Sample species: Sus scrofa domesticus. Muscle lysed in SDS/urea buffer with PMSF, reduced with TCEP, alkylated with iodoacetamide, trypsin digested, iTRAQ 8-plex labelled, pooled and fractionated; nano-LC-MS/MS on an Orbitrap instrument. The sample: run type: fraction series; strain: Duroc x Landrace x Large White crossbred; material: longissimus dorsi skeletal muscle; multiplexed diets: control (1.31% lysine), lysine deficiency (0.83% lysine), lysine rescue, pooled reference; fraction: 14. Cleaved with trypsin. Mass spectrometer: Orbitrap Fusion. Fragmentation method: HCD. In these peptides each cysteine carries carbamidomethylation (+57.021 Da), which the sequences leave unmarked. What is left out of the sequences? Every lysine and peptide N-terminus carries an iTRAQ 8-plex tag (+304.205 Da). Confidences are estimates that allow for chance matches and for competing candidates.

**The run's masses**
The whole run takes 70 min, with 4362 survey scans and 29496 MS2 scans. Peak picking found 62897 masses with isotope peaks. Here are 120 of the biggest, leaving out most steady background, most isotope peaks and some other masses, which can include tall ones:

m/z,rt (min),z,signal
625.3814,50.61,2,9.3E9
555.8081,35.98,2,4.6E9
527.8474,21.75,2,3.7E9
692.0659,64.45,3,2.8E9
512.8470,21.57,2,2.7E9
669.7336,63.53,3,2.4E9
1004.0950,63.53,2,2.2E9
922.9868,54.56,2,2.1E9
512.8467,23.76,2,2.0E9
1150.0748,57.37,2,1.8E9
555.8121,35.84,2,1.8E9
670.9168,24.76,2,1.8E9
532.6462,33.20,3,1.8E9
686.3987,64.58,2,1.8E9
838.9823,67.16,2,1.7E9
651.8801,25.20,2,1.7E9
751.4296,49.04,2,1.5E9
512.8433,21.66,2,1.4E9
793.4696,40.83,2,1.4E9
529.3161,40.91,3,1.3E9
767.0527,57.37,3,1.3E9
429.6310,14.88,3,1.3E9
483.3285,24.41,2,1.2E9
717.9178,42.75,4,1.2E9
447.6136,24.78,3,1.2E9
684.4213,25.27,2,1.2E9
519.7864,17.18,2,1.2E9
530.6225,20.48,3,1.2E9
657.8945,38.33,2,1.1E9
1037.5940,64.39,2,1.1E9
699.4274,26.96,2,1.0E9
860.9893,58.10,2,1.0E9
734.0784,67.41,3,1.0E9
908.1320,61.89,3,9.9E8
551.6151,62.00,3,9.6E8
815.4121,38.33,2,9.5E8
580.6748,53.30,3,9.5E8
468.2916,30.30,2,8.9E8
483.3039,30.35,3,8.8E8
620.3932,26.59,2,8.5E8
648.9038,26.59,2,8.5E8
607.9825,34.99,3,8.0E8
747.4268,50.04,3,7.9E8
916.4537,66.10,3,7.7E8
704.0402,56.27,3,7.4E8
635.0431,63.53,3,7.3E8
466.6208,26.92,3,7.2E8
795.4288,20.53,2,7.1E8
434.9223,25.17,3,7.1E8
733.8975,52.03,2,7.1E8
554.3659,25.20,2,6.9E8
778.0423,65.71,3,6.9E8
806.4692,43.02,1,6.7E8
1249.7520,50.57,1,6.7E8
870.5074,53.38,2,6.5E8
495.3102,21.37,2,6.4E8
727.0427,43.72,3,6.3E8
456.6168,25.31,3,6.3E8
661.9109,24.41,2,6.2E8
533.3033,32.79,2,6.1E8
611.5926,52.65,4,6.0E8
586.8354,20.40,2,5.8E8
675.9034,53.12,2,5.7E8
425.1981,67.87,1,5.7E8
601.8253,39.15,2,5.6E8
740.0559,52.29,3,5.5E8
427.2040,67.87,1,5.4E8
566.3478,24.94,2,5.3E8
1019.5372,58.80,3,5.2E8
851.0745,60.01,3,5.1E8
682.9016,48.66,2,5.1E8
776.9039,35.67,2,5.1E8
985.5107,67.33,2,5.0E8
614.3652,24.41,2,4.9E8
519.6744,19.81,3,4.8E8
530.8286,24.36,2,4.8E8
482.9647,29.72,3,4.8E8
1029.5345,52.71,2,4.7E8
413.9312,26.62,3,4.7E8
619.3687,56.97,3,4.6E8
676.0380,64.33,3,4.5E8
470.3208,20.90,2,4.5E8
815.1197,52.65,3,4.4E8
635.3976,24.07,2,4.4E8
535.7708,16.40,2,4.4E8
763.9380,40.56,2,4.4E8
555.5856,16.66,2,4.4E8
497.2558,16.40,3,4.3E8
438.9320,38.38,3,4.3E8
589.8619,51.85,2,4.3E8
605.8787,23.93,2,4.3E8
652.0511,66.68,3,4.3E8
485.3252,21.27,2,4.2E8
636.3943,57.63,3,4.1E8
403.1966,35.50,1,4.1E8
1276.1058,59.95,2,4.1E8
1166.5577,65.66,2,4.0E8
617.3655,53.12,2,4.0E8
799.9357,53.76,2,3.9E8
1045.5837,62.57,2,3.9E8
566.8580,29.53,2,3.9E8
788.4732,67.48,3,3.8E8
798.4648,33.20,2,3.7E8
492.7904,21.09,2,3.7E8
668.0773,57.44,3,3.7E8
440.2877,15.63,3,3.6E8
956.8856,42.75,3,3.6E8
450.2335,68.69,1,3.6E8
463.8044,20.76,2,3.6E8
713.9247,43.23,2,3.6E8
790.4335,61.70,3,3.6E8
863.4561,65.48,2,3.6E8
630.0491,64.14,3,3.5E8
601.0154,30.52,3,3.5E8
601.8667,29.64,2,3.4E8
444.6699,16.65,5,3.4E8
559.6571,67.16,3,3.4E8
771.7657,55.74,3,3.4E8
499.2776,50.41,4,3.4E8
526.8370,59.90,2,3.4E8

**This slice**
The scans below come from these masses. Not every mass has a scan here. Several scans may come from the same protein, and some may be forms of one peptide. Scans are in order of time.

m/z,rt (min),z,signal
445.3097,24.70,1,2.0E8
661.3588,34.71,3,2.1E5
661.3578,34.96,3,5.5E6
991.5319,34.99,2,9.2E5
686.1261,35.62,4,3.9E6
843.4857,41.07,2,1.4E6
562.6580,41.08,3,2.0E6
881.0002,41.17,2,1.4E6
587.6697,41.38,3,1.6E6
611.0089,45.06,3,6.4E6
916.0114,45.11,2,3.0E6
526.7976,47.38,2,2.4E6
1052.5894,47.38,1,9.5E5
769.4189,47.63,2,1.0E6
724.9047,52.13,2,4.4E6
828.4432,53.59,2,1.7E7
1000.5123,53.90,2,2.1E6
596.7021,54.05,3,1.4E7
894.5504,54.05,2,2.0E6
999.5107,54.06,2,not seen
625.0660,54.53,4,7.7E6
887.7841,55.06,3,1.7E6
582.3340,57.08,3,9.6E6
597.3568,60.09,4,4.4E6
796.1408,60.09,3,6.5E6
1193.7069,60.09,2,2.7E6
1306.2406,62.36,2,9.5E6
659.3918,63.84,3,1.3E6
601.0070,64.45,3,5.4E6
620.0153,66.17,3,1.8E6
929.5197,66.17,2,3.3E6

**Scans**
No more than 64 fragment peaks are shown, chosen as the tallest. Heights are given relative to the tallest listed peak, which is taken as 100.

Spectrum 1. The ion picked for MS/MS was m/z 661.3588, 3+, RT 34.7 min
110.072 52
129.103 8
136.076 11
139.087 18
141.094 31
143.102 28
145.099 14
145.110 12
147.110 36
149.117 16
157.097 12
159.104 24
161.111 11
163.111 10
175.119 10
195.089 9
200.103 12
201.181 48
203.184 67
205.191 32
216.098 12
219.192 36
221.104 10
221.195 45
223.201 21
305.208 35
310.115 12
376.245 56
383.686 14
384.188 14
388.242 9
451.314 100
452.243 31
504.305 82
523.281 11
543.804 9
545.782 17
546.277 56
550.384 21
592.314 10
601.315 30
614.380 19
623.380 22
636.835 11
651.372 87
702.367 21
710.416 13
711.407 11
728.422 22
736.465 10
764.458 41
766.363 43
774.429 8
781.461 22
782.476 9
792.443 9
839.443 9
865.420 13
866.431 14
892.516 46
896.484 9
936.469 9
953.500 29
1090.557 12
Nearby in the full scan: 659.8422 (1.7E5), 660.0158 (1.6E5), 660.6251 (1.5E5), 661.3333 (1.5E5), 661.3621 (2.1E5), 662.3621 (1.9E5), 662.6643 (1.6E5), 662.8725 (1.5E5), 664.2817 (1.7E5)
Ions assigned: H immonium (110.072); int(HG) (195.089); int(HGD) (310.115); b1 (376.245); y1 (451.314); b2 (504.305); b7^2 (543.804); y7^2 (545.782); y2 (550.384); b8-H2O^2 (592.314); b8^2 (601.315); a3 (623.380); b9^2 (636.835); b3 (651.372); y3 (710.416); a4 (736.465); b4 (764.458); y4 (781.461); b5 (892.516); y5 (896.484); y6-NH3 (936.469); y6 (953.500); y7 (1090.557)
Best match: AQFIQHGDACVK
Assignment confidence: 0.99
From: Complement C3 (C3, P01025)

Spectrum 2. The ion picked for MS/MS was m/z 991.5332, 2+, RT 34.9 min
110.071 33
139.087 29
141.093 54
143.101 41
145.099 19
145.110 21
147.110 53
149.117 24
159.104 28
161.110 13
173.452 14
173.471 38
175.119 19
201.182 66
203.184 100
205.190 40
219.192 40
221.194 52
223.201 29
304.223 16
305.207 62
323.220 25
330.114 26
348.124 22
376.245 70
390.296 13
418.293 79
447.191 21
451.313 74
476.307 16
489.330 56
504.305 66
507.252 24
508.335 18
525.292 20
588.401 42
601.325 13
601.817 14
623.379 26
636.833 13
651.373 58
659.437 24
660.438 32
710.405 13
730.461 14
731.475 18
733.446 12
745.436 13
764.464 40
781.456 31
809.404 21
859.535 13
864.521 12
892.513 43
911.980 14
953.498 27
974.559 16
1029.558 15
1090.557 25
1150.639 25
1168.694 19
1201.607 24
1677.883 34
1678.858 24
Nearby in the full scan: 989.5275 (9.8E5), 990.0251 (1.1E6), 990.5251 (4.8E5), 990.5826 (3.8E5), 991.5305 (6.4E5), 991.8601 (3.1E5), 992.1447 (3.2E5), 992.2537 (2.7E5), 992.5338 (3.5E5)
Same neutral mass as scan 1, at another charge and at about the same time. Shared peaks include scan 1's b5, b8^2, b9^2, y1, y3, y4, y6 and y7.
Ions assigned: H immonium (110.071); b1 (376.245); y1 (451.313); a2 (476.307); b2 (504.305); b8^2 (601.325); a3 (623.379); b9^2 (636.833); b3 (651.373); y3 (710.405); b4 (764.464); y4 (781.456); a5 (864.521); b5 (892.513); y6 (953.498); b6 (1029.558); y7 (1090.557); b8 (1201.607)
Best match: AQFIQHGDACVK
Assignment confidence: 0.99
From: Complement C3 (C3, P01025)

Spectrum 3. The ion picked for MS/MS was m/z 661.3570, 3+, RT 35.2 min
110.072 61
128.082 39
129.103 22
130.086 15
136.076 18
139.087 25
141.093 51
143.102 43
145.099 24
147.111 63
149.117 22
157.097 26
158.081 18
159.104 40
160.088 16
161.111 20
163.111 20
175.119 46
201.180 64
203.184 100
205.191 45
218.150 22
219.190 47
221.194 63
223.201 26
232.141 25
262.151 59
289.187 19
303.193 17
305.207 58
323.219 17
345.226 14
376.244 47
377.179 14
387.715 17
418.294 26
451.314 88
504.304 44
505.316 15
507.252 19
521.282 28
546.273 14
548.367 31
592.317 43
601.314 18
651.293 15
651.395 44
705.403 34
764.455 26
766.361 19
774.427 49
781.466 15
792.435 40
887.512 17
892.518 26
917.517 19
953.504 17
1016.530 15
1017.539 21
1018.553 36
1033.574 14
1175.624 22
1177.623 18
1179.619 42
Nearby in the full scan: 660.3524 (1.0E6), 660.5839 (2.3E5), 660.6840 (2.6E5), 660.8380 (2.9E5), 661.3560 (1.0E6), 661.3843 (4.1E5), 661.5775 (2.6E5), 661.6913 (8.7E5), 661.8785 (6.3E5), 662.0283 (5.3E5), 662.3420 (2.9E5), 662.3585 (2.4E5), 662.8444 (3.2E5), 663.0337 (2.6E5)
The same neutral mass as scan 2, at another charge and at about the same time. The peaks in common include scan 2's b1, b2, b4, b5, b8^2, y1, y4 and y6.
Ions assigned: H immonium (110.072); b1 (376.244); y1 (451.314); b2 (504.304); b8-H2O^2 (592.317); b8^2 (601.314); b4 (764.455); y4 (781.466); b5 (892.518); y6 (953.504)
Best match: AQFIQHGDACVK
Assignment confidence: 0.98
From: Complement C3 (C3, P01025)

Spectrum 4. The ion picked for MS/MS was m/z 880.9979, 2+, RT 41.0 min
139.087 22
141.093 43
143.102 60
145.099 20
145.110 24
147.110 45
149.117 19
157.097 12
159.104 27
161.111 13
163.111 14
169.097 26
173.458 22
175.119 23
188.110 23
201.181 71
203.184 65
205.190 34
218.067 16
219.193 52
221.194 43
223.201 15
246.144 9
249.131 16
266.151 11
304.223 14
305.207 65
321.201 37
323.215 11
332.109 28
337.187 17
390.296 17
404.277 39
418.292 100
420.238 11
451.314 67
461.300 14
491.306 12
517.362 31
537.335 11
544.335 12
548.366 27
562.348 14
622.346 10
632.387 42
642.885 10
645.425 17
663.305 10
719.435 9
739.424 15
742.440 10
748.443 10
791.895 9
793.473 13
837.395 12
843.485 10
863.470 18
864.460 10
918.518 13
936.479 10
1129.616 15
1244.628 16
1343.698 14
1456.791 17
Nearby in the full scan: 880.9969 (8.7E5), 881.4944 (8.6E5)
Ions assigned: a1 (390.296); b1 (418.292); y1 (451.314); b2 (517.362); b3 (632.387); b4 (719.435); y4 (742.440); y5 (843.485); b6 (918.518); y8 (1129.616); y9 (1244.628); y10 (1343.698)
Best match: IVN(deam)SAQTGSFK
Assignment confidence: 0.99
From: ATP synthase F(0) complex subunit g, mitochondrial (ATP5MG, A0A287A725)

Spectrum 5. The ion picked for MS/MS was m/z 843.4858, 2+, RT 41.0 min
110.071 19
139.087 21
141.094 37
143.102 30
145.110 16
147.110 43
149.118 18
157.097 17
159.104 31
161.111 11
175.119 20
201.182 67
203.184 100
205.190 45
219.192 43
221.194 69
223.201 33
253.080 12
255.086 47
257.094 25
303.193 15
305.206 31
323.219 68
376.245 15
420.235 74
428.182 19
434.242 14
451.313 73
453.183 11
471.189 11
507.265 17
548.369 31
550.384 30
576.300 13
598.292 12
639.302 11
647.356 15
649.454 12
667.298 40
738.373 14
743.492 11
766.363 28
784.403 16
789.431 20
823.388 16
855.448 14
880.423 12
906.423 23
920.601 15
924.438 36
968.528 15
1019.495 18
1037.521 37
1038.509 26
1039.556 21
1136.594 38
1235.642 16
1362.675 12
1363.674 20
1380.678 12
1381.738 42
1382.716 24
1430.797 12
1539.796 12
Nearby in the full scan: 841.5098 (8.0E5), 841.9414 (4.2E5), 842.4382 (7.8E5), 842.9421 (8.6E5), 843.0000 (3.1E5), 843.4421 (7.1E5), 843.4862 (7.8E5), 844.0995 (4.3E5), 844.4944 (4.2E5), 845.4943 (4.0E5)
Ions assigned: b1 (420.235); y1 (451.313); b2 (507.265); y2 (550.384); a3 (639.302); y3 (649.454); b3 (667.298); a4 (738.373); b4 (766.363); b5 (823.388); b6-H2O (906.423); y6 (920.601); b6 (924.438); b7-H2O (1019.495); b7 (1037.521); b8 (1136.594); b9 (1235.642)
Best match: DSCVGTLVVK
Assignment confidence: 0.99
From: Complement C3 (C3, P01025)

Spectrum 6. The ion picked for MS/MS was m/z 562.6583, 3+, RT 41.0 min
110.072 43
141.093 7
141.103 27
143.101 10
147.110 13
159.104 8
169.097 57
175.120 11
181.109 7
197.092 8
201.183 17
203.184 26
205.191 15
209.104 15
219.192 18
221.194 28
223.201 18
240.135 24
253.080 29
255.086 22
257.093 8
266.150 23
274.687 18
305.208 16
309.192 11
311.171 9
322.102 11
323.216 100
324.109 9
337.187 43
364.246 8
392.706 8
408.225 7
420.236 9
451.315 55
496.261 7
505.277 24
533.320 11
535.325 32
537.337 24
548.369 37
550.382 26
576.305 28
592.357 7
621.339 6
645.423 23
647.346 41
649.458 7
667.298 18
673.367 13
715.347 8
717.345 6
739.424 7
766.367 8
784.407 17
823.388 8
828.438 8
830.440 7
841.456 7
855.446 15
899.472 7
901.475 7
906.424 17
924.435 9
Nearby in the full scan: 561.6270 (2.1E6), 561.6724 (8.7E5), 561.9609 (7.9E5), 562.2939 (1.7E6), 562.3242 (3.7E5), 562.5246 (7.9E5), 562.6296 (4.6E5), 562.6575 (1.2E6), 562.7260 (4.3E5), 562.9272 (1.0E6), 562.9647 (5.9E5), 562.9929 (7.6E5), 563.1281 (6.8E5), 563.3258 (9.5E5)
The same neutral mass as scan 5, at another charge and at about the same time. The peaks in common include that scan's b1, b3, b4, b5, b6, y1, y2 and y3.
Ions assigned: b1 (420.236); y1 (451.315); y2 (550.382); y3 (649.458); b3 (667.298); b4 (766.367); b5 (823.388); b6-H2O (906.424); b6 (924.435)
Best match: DSCVGTLVVK
Assignment confidence: 0.90
From: Complement C3 (C3, P01025)

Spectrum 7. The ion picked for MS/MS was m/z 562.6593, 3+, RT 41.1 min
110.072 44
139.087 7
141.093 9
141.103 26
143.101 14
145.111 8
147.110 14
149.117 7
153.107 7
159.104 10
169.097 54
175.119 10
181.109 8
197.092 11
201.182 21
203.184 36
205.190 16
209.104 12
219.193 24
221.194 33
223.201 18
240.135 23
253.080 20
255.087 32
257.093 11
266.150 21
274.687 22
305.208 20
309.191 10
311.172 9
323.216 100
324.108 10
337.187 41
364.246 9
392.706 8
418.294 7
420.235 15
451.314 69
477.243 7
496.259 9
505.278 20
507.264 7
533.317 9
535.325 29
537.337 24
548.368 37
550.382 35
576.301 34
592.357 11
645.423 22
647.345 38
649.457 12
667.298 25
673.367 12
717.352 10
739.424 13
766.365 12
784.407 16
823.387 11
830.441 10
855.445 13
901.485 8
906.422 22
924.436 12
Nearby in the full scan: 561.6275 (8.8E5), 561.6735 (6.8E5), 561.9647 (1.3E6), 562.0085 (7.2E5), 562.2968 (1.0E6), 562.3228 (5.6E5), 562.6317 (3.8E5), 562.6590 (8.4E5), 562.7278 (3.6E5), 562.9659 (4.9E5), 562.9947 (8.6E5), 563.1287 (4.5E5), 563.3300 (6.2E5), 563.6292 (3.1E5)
Same neutral mass as scan 5, in a different charge state and at about the same time. Shared peaks include that scan's b1, b2, b3, b4, b5, b6, y1 and y2.
Ions assigned: whole tag (305.208); b1 (420.235); y1 (451.314); b2 (507.264); y2 (550.382); b3 (667.298); b4 (766.365); b5 (823.387); b6-H2O (906.422); b6 (924.436)
Best match: DSCVGTLVVK
Assignment confidence: 0.99
From: Complement C3 (C3, P01025)

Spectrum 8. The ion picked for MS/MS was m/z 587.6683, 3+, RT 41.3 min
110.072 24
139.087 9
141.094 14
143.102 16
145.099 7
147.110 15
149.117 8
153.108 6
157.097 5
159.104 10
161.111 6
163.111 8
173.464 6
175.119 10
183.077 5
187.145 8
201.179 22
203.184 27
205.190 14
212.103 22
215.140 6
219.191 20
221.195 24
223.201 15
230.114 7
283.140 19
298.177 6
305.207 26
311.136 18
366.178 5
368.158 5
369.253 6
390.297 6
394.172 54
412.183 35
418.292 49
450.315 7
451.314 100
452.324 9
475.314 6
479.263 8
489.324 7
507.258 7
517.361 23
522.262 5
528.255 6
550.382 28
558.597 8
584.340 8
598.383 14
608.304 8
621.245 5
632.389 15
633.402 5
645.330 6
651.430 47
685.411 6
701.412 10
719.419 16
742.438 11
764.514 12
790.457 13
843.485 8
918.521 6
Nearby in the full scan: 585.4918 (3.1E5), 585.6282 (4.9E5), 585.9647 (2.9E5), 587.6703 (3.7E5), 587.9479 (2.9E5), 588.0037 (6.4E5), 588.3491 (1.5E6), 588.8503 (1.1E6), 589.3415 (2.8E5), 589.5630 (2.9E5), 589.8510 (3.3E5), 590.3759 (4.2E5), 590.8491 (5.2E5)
The same neutral mass as scan 4, at another charge and at about the same time. The peaks in common include that scan's b1, b2, b3, b4, b6, y1, y4 and y5.
Ions assigned: a1 (390.297); b1 (418.292); y1 (451.314); b2 (517.361); y2 (598.383); b3 (632.389); y3 (685.411); b4-H2O (701.412); b4 (719.419); y4 (742.438); b5 (790.457); y5 (843.485); b6 (918.521)
Best match: IVN(deam)SAQTGSFK
Assignment confidence: 0.99
From: ATP synthase F(0) complex subunit g, mitochondrial (ATP5MG, A0A287A725)

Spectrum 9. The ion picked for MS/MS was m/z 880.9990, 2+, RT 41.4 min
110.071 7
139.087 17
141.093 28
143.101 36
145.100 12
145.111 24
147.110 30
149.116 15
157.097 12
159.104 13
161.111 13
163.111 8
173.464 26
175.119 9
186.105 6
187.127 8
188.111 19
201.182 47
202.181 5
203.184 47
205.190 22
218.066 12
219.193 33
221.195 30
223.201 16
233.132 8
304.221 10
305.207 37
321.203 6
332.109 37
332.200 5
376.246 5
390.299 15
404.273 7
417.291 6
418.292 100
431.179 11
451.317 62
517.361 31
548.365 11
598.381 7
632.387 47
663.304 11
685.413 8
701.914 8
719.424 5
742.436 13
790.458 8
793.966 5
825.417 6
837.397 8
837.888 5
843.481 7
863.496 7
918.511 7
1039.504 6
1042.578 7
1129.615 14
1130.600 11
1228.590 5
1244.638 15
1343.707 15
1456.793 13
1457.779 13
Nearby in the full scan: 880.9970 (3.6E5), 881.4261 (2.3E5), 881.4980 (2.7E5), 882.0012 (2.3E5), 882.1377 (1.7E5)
The same neutral mass as scan 8, in a different charge state and at about the same time. Shared peaks include that scan's b4, b5, b6, y1, y2, y3, y4 and y5.
Ions assigned: a1 (390.299); b1 (418.292); y1 (451.317); b2 (517.361); y2 (598.381); b3 (632.387); y3 (685.413); b4 (719.424); y4 (742.436); b5 (790.458); y5 (843.481); b6 (918.511); y7 (1042.578); y8 (1129.615); y9 (1244.638); y10 (1343.707)
Best match: IVN(deam)SAQTGSFK
Assignment confidence: 0.99
From: ATP synthase F(0) complex subunit g, mitochondrial (ATP5MG, A0A287A725)

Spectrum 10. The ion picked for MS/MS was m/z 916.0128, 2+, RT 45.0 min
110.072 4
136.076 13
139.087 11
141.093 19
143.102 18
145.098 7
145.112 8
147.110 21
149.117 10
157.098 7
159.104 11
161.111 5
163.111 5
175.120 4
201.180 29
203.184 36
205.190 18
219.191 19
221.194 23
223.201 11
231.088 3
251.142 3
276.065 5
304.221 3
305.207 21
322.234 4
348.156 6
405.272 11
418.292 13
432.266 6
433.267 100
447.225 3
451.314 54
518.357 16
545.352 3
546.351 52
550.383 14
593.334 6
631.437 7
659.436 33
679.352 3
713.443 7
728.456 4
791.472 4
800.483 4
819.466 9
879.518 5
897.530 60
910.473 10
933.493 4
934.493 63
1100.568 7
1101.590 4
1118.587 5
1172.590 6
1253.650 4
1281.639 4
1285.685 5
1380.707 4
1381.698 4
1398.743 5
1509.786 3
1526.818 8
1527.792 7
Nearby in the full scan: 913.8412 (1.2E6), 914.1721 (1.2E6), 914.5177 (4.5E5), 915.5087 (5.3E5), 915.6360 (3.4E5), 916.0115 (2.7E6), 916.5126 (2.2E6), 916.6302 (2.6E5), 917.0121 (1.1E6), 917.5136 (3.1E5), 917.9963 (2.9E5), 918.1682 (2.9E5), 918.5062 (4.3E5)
Ions assigned: Y immonium (136.076); int(CD) (276.065); int(PSY) (348.156); a1 (405.272); b1 (433.267); int(PSYV) (447.225); y1 (451.314); a2 (518.357); b2 (546.351); y2 (550.383); a3 (631.437); b3 (659.436); y3 (713.443); a4 (791.472); y4 (800.483); b4 (819.466); y5-H2O (879.518); y5 (897.530); b5 (934.493); b7-H2O (1100.568); b7 (1118.587); y7 (1172.590); a8 (1253.650); b8 (1281.639); y8 (1285.685); b9 (1380.707); y9 (1398.743)
Best match: QLICDPSYVK
Assignment confidence: 0.99
From: Rab GDP dissociation inhibitor beta (GDI2, Q6Q7J2)

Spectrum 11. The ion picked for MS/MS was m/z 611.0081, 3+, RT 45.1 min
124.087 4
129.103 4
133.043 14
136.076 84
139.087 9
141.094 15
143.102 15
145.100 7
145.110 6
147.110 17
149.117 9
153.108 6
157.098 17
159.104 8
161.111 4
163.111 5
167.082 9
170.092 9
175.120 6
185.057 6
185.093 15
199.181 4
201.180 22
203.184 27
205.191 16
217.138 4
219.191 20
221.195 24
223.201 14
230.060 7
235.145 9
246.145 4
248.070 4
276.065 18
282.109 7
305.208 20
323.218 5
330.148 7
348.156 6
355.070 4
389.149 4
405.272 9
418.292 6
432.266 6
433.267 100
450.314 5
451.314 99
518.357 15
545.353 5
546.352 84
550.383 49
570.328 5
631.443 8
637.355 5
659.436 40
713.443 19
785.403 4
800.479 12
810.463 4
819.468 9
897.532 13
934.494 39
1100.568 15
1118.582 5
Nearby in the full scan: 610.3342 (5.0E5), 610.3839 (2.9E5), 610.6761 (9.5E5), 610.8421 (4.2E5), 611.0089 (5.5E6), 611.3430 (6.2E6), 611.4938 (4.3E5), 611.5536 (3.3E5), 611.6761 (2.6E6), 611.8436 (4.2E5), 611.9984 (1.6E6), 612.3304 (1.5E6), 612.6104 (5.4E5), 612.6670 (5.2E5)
The same neutral mass as scan 10, in a different charge state and at about the same time. Recurring here: scan 10's b4, b5, b7, y1, y2, y3, y4 and y5.
Ions assigned: C(cam) immonium (133.043); Y immonium (136.076); int(PS-CO) (157.098); int(PS-H2O) (167.082); int(PS) (185.093); int(CD-CO) (248.070); int(CD) (276.065); int(PSY) (348.156); int(ICD) (389.149); a1 (405.272); b1 (433.267); y1 (451.314); a2 (518.357); b2 (546.352); y2 (550.383); a3 (631.443); b3 (659.436); y3 (713.443); y4 (800.479); b4 (819.468); y5 (897.532); b5 (934.494); b7-H2O (1100.568); b7 (1118.582)
Best match: QLICDPSYVK
Assignment confidence: 0.99
From: Rab GDP dissociation inhibitor beta (GDI2, Q6Q7J2)

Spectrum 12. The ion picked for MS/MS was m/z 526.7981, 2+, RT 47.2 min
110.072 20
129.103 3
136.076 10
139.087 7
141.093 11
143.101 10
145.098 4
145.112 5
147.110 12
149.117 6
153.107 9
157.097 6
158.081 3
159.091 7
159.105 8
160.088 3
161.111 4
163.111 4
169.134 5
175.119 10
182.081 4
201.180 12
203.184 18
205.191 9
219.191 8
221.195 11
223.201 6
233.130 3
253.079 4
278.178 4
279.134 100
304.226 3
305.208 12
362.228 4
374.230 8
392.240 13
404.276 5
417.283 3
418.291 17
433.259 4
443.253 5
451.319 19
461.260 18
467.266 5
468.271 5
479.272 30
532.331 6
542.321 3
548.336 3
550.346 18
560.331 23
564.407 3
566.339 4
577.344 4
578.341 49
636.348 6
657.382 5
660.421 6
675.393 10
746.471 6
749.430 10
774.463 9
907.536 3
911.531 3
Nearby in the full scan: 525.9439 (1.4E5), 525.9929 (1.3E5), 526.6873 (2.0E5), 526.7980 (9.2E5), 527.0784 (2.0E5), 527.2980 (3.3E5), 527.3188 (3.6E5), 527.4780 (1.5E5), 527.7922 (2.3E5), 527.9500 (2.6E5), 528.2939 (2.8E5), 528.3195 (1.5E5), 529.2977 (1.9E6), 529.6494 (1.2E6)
Ions assigned: Y immonium (136.076); y1 (182.081); y2 (279.134); whole tag (305.208); b1 (392.240); b2-H2O (461.260); b2 (479.272); a3 (550.346); b3-H2O (560.331); b3 (578.341); b4-H2O (657.382); b4 (675.393); a5 (746.471); b5 (774.463)
Best match: SSVPVPY
Assignment confidence: 0.98
From: Complement C3 (C3, P01025)

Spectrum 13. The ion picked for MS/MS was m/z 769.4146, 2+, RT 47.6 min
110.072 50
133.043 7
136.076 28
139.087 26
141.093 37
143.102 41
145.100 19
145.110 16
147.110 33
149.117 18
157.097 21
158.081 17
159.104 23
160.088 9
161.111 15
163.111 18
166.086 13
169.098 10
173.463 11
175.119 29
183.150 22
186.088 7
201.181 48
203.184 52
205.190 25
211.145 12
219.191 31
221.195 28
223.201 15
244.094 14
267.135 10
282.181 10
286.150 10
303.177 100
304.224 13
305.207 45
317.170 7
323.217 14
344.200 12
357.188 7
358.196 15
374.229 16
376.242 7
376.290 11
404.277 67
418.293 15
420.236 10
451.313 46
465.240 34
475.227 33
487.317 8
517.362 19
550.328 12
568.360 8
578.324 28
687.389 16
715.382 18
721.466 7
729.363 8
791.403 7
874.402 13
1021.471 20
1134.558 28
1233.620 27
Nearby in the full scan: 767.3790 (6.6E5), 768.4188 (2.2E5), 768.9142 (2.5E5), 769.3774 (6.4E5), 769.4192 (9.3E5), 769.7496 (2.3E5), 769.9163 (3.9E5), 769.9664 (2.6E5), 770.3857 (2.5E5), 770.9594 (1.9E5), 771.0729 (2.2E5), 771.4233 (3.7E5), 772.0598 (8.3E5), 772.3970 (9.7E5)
Ions assigned: y1 (175.119); y2-NH3 (286.150); y2 (303.177); a1 (376.290); b1 (404.277); y4 (475.227); b2 (517.362); b4 (721.466); y8 (874.402); y9 (1021.471); y10 (1134.558)
Best match: VIFGVQDGDQR
Assignment confidence: 0.99
From: Complement C3 (C3, P01025)

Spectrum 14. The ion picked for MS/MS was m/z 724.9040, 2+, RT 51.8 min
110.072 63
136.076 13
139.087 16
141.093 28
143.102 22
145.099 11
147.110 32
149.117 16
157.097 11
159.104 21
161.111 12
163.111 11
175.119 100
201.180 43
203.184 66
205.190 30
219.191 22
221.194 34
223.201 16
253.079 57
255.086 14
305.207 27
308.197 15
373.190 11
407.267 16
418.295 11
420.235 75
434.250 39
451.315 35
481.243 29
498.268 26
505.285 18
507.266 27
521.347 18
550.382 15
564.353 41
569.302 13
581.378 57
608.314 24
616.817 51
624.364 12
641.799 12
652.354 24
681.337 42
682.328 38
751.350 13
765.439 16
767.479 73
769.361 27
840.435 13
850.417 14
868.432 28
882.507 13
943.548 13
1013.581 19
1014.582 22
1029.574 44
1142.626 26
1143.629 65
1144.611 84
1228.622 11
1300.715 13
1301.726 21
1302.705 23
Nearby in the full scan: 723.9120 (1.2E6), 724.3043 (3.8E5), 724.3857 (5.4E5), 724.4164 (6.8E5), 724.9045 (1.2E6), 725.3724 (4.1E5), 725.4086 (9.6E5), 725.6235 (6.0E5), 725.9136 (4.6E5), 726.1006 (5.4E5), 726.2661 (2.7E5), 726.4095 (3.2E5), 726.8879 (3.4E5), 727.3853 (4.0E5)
Ions assigned: y1 (175.119); int(PPI) (308.197); int(VPPI) (407.267); b1 (420.235); y5-NH3 (564.353); y5 (581.378); b3 (682.328); b4-H2O (751.350); y7 (767.479); b4 (769.361); b5-H2O (850.417); b5 (868.432); y8 (882.507); y9 (1029.574)
Best match: DFDSVPPIVR
Assignment confidence: 0.99
From: Complement C3 (C3, P01025)

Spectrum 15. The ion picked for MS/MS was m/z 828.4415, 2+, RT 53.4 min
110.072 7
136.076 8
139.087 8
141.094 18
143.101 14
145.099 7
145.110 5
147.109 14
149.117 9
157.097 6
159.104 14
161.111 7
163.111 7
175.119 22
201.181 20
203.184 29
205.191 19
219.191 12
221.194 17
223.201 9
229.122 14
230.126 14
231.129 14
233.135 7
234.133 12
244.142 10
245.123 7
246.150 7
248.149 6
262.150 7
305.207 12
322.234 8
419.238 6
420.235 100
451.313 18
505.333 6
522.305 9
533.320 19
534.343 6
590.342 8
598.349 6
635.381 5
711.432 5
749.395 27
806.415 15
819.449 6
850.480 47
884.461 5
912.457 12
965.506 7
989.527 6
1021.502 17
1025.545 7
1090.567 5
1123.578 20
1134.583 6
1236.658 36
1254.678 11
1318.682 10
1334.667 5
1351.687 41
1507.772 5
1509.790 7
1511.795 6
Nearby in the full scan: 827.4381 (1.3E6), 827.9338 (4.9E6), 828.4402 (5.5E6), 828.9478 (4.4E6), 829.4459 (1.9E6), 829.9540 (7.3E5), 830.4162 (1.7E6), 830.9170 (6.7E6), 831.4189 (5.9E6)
Ions assigned: y1 (175.119); y2-H2O (244.142); y2-NH3 (245.123); y2 (262.150); b1 (420.235); a2 (505.333); y4 (522.305); b2 (533.320); b3 (590.342); y5 (635.381); b5 (806.415); p-H2O^2 (819.449); y7 (850.480); y8 (965.506); b7 (1021.502); y10 (1123.578); b8 (1134.583); y11 (1236.658)
Best match: DLGTDSQIFISR
Assignment confidence: 0.99
From: Rab GDP dissociation inhibitor beta (GDI2, Q6Q7J2)

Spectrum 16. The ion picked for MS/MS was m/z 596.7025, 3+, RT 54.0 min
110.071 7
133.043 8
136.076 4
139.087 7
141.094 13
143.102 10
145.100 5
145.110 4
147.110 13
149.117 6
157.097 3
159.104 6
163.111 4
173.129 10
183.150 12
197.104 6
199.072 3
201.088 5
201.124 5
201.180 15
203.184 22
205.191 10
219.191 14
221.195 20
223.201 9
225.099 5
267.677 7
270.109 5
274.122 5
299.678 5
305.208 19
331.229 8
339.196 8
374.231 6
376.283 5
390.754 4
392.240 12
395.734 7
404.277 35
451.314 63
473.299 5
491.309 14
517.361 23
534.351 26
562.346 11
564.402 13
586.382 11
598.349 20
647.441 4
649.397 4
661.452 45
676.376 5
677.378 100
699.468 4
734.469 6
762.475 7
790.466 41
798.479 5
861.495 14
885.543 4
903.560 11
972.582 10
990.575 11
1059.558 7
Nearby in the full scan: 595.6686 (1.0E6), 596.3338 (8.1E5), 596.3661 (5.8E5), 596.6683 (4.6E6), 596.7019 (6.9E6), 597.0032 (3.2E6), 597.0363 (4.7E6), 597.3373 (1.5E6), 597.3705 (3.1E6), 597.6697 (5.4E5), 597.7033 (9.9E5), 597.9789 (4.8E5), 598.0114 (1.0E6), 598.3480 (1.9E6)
Ions assigned: H immonium (110.071); C(cam) immonium (133.043); y3^2 (331.229); a1 (376.283); b1 (404.277); y1 (451.314); y6-NH3^2 (491.309); b2 (517.361); y2 (564.402); a3 (649.397); y3 (661.452); b4 (790.466); y5 (885.543); b5 (903.560); b6-H2O (972.582); b6 (990.575)
Best match: VICILSHPIK
Assignment confidence: 0.99
From: Rab GDP dissociation inhibitor beta (GDI2, Q6Q7J2)

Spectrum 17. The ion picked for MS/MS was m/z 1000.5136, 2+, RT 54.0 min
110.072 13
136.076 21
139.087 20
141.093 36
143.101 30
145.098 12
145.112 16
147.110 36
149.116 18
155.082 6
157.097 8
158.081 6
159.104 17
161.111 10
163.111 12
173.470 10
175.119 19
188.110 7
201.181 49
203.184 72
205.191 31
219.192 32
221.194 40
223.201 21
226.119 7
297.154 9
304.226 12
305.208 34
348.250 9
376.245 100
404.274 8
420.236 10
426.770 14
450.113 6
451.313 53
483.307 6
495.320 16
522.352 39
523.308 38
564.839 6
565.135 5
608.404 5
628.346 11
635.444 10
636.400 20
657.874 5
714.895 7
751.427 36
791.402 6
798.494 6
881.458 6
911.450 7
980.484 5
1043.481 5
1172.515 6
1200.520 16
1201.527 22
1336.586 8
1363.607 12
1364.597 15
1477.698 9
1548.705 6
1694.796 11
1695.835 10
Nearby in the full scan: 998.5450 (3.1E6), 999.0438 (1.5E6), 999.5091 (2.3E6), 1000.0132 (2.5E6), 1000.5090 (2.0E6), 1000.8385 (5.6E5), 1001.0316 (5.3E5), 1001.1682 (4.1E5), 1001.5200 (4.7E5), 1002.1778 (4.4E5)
Ions assigned: Y immonium (136.076); whole tag (305.208); a1 (348.250); b1 (376.245); y1 (451.313); a2 (495.320); y2 (522.352); b2 (523.308); int(DCCE) (565.135); a3 (608.404); y3 (635.444); b3 (636.400); b4 (751.427); y4 (798.494); b5 (911.450); b7 (1200.520); b7 isotope (1201.527); b8 (1363.607)
Best match: AFLDCCEYIAK picked at isotope +2
Assignment confidence: 0.99
From: Complement C3 (C3, P01025)

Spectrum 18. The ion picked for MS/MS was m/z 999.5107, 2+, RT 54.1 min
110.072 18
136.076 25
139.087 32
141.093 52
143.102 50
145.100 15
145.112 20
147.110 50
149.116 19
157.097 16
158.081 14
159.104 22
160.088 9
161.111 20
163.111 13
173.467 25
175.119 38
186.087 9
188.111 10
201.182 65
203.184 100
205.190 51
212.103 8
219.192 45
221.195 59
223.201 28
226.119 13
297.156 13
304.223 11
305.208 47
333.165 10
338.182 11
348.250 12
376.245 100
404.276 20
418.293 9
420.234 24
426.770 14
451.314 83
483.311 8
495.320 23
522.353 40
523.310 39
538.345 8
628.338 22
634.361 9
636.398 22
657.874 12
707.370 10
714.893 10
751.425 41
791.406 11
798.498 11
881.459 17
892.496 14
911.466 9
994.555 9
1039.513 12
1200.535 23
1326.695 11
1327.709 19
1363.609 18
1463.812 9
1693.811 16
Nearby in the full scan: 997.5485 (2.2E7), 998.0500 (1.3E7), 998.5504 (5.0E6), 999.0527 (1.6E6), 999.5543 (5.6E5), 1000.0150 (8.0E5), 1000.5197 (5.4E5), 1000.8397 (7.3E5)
Ions assigned: Y immonium (136.076); a1 (348.250); b1 (376.245); y1 (451.314); a2 (495.320); y2 (522.353); b2 (523.310); b3 (636.398); b4 (751.425); y4 (798.498); b5 (911.466); b7 (1200.535); b8 (1363.609)
Best match: AFLDCCEYIAK
Assignment confidence: 0.99
From: Complement C3 (C3, P01025)

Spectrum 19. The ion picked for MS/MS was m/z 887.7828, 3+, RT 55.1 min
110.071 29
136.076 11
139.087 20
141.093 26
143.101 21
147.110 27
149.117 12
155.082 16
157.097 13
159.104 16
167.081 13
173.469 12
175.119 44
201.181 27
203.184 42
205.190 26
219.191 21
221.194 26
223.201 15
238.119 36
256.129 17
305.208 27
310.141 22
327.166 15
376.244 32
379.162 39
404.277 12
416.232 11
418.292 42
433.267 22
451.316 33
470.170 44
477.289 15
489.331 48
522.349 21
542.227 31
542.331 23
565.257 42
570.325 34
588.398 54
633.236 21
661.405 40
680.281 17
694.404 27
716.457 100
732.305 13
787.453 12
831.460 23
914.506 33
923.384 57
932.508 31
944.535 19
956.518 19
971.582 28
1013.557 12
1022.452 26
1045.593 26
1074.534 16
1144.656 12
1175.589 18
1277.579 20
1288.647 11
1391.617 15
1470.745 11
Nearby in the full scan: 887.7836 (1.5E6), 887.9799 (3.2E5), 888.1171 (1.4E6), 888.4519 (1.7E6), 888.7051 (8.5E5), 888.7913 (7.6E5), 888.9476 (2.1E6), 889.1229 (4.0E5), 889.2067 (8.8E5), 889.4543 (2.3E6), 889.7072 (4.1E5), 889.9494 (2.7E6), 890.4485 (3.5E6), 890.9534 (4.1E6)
Ions assigned: y1 (175.119); int(PSA-H2O) (238.119); int(PSA) (256.129); b1 (418.292); b2 (489.331); y5 (565.257); b3 (588.398); y6 (680.281); b4 (716.457); y8 (923.384); b7 (971.582); y9 (1022.452); y12 (1277.579); y14 (1391.617)
Best match: LAVQPSAVEAGGPGTVGWDSSSER
Assignment confidence: 0.99
From: Integrin alpha-7 isoform X3 (A0A480SDK7)

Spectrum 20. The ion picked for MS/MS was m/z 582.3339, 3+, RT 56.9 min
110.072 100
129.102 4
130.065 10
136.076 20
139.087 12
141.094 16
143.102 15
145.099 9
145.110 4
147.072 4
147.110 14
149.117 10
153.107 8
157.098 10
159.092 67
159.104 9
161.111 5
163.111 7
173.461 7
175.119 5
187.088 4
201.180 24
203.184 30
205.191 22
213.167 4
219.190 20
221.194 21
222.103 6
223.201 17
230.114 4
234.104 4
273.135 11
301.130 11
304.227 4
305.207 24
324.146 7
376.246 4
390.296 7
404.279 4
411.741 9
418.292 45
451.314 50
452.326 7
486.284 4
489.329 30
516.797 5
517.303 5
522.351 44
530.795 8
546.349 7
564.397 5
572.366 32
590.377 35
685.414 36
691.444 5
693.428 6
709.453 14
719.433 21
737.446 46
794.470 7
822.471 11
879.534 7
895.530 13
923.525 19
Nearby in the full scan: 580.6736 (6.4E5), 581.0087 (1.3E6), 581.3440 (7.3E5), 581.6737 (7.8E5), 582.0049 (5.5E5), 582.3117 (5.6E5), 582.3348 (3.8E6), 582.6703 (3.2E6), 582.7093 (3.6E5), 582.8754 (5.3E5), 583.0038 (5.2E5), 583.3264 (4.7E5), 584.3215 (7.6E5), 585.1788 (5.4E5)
Ions assigned: H immonium (110.072); Y immonium (136.076); W immonium (159.092); int(HY) (301.130); int(WH) (324.146); a1 (390.296); y4^2 (411.741); b1 (418.292); y1 (451.314); b2 (489.329); y2 (522.351); b6^2 (530.795); b3-H2O (572.366); b3 (590.377); y3 (685.414); a4 (709.453); b4-H2O (719.433); b4 (737.446); y4 (822.471); a5 (895.530); b5 (923.525)
Best match: LATFWHYAK
Assignment confidence: 0.99
From: ATP synthase F(0) complex subunit g, mitochondrial (ATP5MG, A0A287A725)

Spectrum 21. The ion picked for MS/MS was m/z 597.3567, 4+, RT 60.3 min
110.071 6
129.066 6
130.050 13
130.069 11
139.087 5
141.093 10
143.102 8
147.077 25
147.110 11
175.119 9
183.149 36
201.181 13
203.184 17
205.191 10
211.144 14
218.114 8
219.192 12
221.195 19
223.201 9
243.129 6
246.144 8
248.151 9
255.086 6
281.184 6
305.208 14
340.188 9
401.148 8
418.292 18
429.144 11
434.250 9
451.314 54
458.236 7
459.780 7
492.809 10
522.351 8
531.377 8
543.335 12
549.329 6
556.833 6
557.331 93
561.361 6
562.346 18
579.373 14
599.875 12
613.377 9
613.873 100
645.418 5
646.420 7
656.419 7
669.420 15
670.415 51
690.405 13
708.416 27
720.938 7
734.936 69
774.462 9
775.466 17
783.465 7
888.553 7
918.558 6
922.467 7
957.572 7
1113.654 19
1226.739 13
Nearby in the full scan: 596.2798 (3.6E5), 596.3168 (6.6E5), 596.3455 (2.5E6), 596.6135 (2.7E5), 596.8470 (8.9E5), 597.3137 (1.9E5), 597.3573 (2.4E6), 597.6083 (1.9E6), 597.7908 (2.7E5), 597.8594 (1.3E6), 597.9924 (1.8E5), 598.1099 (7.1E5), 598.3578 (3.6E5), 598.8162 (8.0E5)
Ions assigned: int(PI-CO) (183.149); int(PI) (211.144); int(LEP) (340.188); b1 (434.250); y1 (451.314); y5^2 (459.780); b6^2 (492.809); b7^2 (557.331); y2-H2O (561.361); y2-NH3 (562.346); y2 (579.373); b8^2 (613.873); b9^2 (670.415); y3-H2O (690.405); y3 (708.416); b10^2 (734.936); b11-H2O^2 (774.462); b11^2 (783.465); y5 (918.558); b7 (1113.654); b8 (1226.739)
Best match: EIRPALELLEPIEQK
Assignment confidence: 0.99
From: a variant or close relative of Rab GDP dissociation inhibitor beta (GDI2, Q6Q7J2)

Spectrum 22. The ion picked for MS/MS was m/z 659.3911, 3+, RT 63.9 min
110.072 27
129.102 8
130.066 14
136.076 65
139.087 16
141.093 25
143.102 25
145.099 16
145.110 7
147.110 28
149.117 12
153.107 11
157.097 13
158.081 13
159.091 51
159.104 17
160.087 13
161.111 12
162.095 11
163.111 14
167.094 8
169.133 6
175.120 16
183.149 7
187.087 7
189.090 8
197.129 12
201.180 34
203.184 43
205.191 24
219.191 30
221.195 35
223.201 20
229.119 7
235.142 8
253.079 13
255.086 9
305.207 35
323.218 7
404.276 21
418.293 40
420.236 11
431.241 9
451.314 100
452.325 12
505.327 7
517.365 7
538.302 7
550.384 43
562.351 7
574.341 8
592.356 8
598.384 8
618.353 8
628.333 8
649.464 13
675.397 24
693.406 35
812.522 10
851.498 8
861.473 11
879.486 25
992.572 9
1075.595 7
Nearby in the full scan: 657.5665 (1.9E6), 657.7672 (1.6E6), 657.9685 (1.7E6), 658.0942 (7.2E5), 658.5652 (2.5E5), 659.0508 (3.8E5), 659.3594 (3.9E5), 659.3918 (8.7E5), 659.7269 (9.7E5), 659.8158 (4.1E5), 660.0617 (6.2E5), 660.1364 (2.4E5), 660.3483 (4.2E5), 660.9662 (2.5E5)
Ions assigned: Y immonium (136.076); W immonium (159.091); b1 (418.293); y1 (451.314); b2 (505.327); y2 (550.384); b3-H2O (574.341); b3 (592.356); y3 (649.464); b4-H2O (675.397); b4 (693.406); y4 (812.522); b5-H2O (861.473); b5 (879.486); b6 (992.572); b7-H2O (1075.595)
Best match: LSSTWLTAYVVK
Assignment confidence: 0.99
From: a variant or close relative of Complement C3 (C3, P01025)

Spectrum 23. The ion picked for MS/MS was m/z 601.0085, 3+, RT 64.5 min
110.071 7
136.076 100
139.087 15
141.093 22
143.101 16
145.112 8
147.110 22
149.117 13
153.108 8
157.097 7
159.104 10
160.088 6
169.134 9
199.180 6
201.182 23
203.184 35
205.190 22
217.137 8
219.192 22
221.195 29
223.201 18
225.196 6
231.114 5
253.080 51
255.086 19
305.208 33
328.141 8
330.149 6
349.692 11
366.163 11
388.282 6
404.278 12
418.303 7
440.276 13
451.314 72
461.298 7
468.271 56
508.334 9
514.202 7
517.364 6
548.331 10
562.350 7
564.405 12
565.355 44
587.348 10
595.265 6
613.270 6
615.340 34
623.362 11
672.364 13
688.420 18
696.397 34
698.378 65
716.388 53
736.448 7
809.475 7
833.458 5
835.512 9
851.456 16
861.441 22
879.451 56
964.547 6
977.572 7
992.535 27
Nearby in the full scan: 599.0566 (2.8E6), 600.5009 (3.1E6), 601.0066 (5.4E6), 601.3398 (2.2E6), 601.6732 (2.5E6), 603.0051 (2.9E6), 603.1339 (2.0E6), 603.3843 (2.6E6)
Ions assigned: Y immonium (136.076); a1 (440.276); y1 (451.314); b1 (468.271); y2-NH3 (548.331); y2 (565.355); a2 (587.348); b2 (615.340); y3 (696.397); b3-H2O (698.378); b3 (716.388); y4 (809.475); a4 (851.456); b4-H2O (861.441); b4 (879.451); b5 (992.535)
Best match: YFTYLIMNK
Assignment confidence: 0.99
From: Complement C3 (C3, P01025)

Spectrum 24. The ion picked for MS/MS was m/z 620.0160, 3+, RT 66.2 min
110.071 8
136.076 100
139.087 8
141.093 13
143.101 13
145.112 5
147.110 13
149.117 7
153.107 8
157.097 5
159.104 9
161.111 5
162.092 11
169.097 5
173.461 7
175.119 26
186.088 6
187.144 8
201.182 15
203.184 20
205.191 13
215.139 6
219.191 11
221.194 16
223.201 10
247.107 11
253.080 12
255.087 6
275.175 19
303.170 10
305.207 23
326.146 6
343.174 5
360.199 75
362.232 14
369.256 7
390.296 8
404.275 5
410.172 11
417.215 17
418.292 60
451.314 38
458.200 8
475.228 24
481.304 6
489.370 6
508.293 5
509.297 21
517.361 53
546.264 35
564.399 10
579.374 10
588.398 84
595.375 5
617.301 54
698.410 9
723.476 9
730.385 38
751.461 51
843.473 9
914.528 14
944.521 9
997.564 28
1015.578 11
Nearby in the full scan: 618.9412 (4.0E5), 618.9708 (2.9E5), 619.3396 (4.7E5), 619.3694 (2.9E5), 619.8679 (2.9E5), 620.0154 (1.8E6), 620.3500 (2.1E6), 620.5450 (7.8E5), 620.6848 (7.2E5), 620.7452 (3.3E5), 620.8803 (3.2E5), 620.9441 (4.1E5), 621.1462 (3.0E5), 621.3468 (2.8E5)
Ions assigned: Y immonium (136.076); y1 (175.119); int(GQ) (186.088); int(TL-CO) (187.144); int(TL) (215.139); y3-NH3 (343.174); y3 (360.199); a1 (390.296); b1 (418.292); y4-NH3 (458.200); y4 (475.228); a2 (489.370); b2 (517.361); y5 (546.264); b3 (588.398); y6 (617.301); a4 (723.476); y7 (730.385); b4 (751.461); y8 (843.473); b5 (914.528); y9 (944.521); b6-H2O (997.564); b6 (1015.578)
Best match: LVAYYTLIAAN(deam)GQR
Assignment confidence: 0.99
From: Complement C3 (C3, P01025)

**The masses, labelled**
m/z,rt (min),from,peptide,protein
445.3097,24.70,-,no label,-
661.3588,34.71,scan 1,AQFIQHGDACVK,C3
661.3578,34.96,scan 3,AQFIQHGDACVK,C3
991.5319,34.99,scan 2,AQFIQHGDACVK,C3
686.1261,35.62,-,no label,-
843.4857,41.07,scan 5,DSCVGTLVVK,C3
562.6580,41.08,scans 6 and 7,DSCVGTLVVK,C3
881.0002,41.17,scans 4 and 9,IVN(deam)SAQTGSFK,ATP5MG
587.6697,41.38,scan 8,IVN(deam)SAQTGSFK,ATP5MG
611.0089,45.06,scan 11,QLICDPSYVK,GDI2
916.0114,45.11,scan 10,QLICDPSYVK,GDI2
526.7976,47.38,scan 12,SSVPVPY,C3
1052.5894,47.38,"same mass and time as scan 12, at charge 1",SSVPVPY,C3
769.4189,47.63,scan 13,VIFGVQDGDQR,C3
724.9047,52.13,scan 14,DFDSVPPIVR,C3
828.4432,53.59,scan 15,DLGTDSQIFISR,GDI2
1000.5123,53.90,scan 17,AFLDCCEYIAK picked at isotope +2,C3
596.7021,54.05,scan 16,VICILSHPIK,GDI2
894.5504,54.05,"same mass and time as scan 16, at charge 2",VICILSHPIK,GDI2
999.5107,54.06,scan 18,AFLDCCEYIAK,C3
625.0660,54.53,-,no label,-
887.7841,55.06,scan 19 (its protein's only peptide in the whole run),LAVQPSAVEAGGPGTVGWDSSSER,Integrin alpha-7 isoform X3 (A0A480SDK7) (rests on one peptide)
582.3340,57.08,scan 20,LATFWHYAK,ATP5MG
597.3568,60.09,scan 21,EIRPALELLEPIEQK,a variant or close relative of GDI2
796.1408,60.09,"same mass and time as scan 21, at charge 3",EIRPALELLEPIEQK,a variant or close relative of GDI2
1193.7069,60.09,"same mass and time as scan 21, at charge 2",EIRPALELLEPIEQK,a variant or close relative of GDI2
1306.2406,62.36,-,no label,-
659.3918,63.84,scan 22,LSSTWLTAYVVK,a variant or close relative of C3
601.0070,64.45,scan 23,YFTYLIMNK,C3
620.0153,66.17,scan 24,LVAYYTLIAAN(deam)GQR,C3
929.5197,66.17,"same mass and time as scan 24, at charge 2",LVAYYTLIAAN(deam)GQR,C3

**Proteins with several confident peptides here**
- Scans 1, 2, 3, 5, 6, 7, 12, 13, 14, 17, 18, 22, 23 and 24: 9 peptides of Complement C3 (C3, P01025) or of its close relatives.
- Scans 4, 8, 9 and 20: 2 peptides of ATP synthase F(0) complex subunit g, mitochondrial (ATP5MG, A0A287A725). These scans cover residues 27-35 and 56-66 of its 108 residues.
- Scans 10, 11, 15, 16 and 21: 4 peptides of Rab GDP dissociation inhibitor beta (GDI2, Q6Q7J2) or of its close relatives.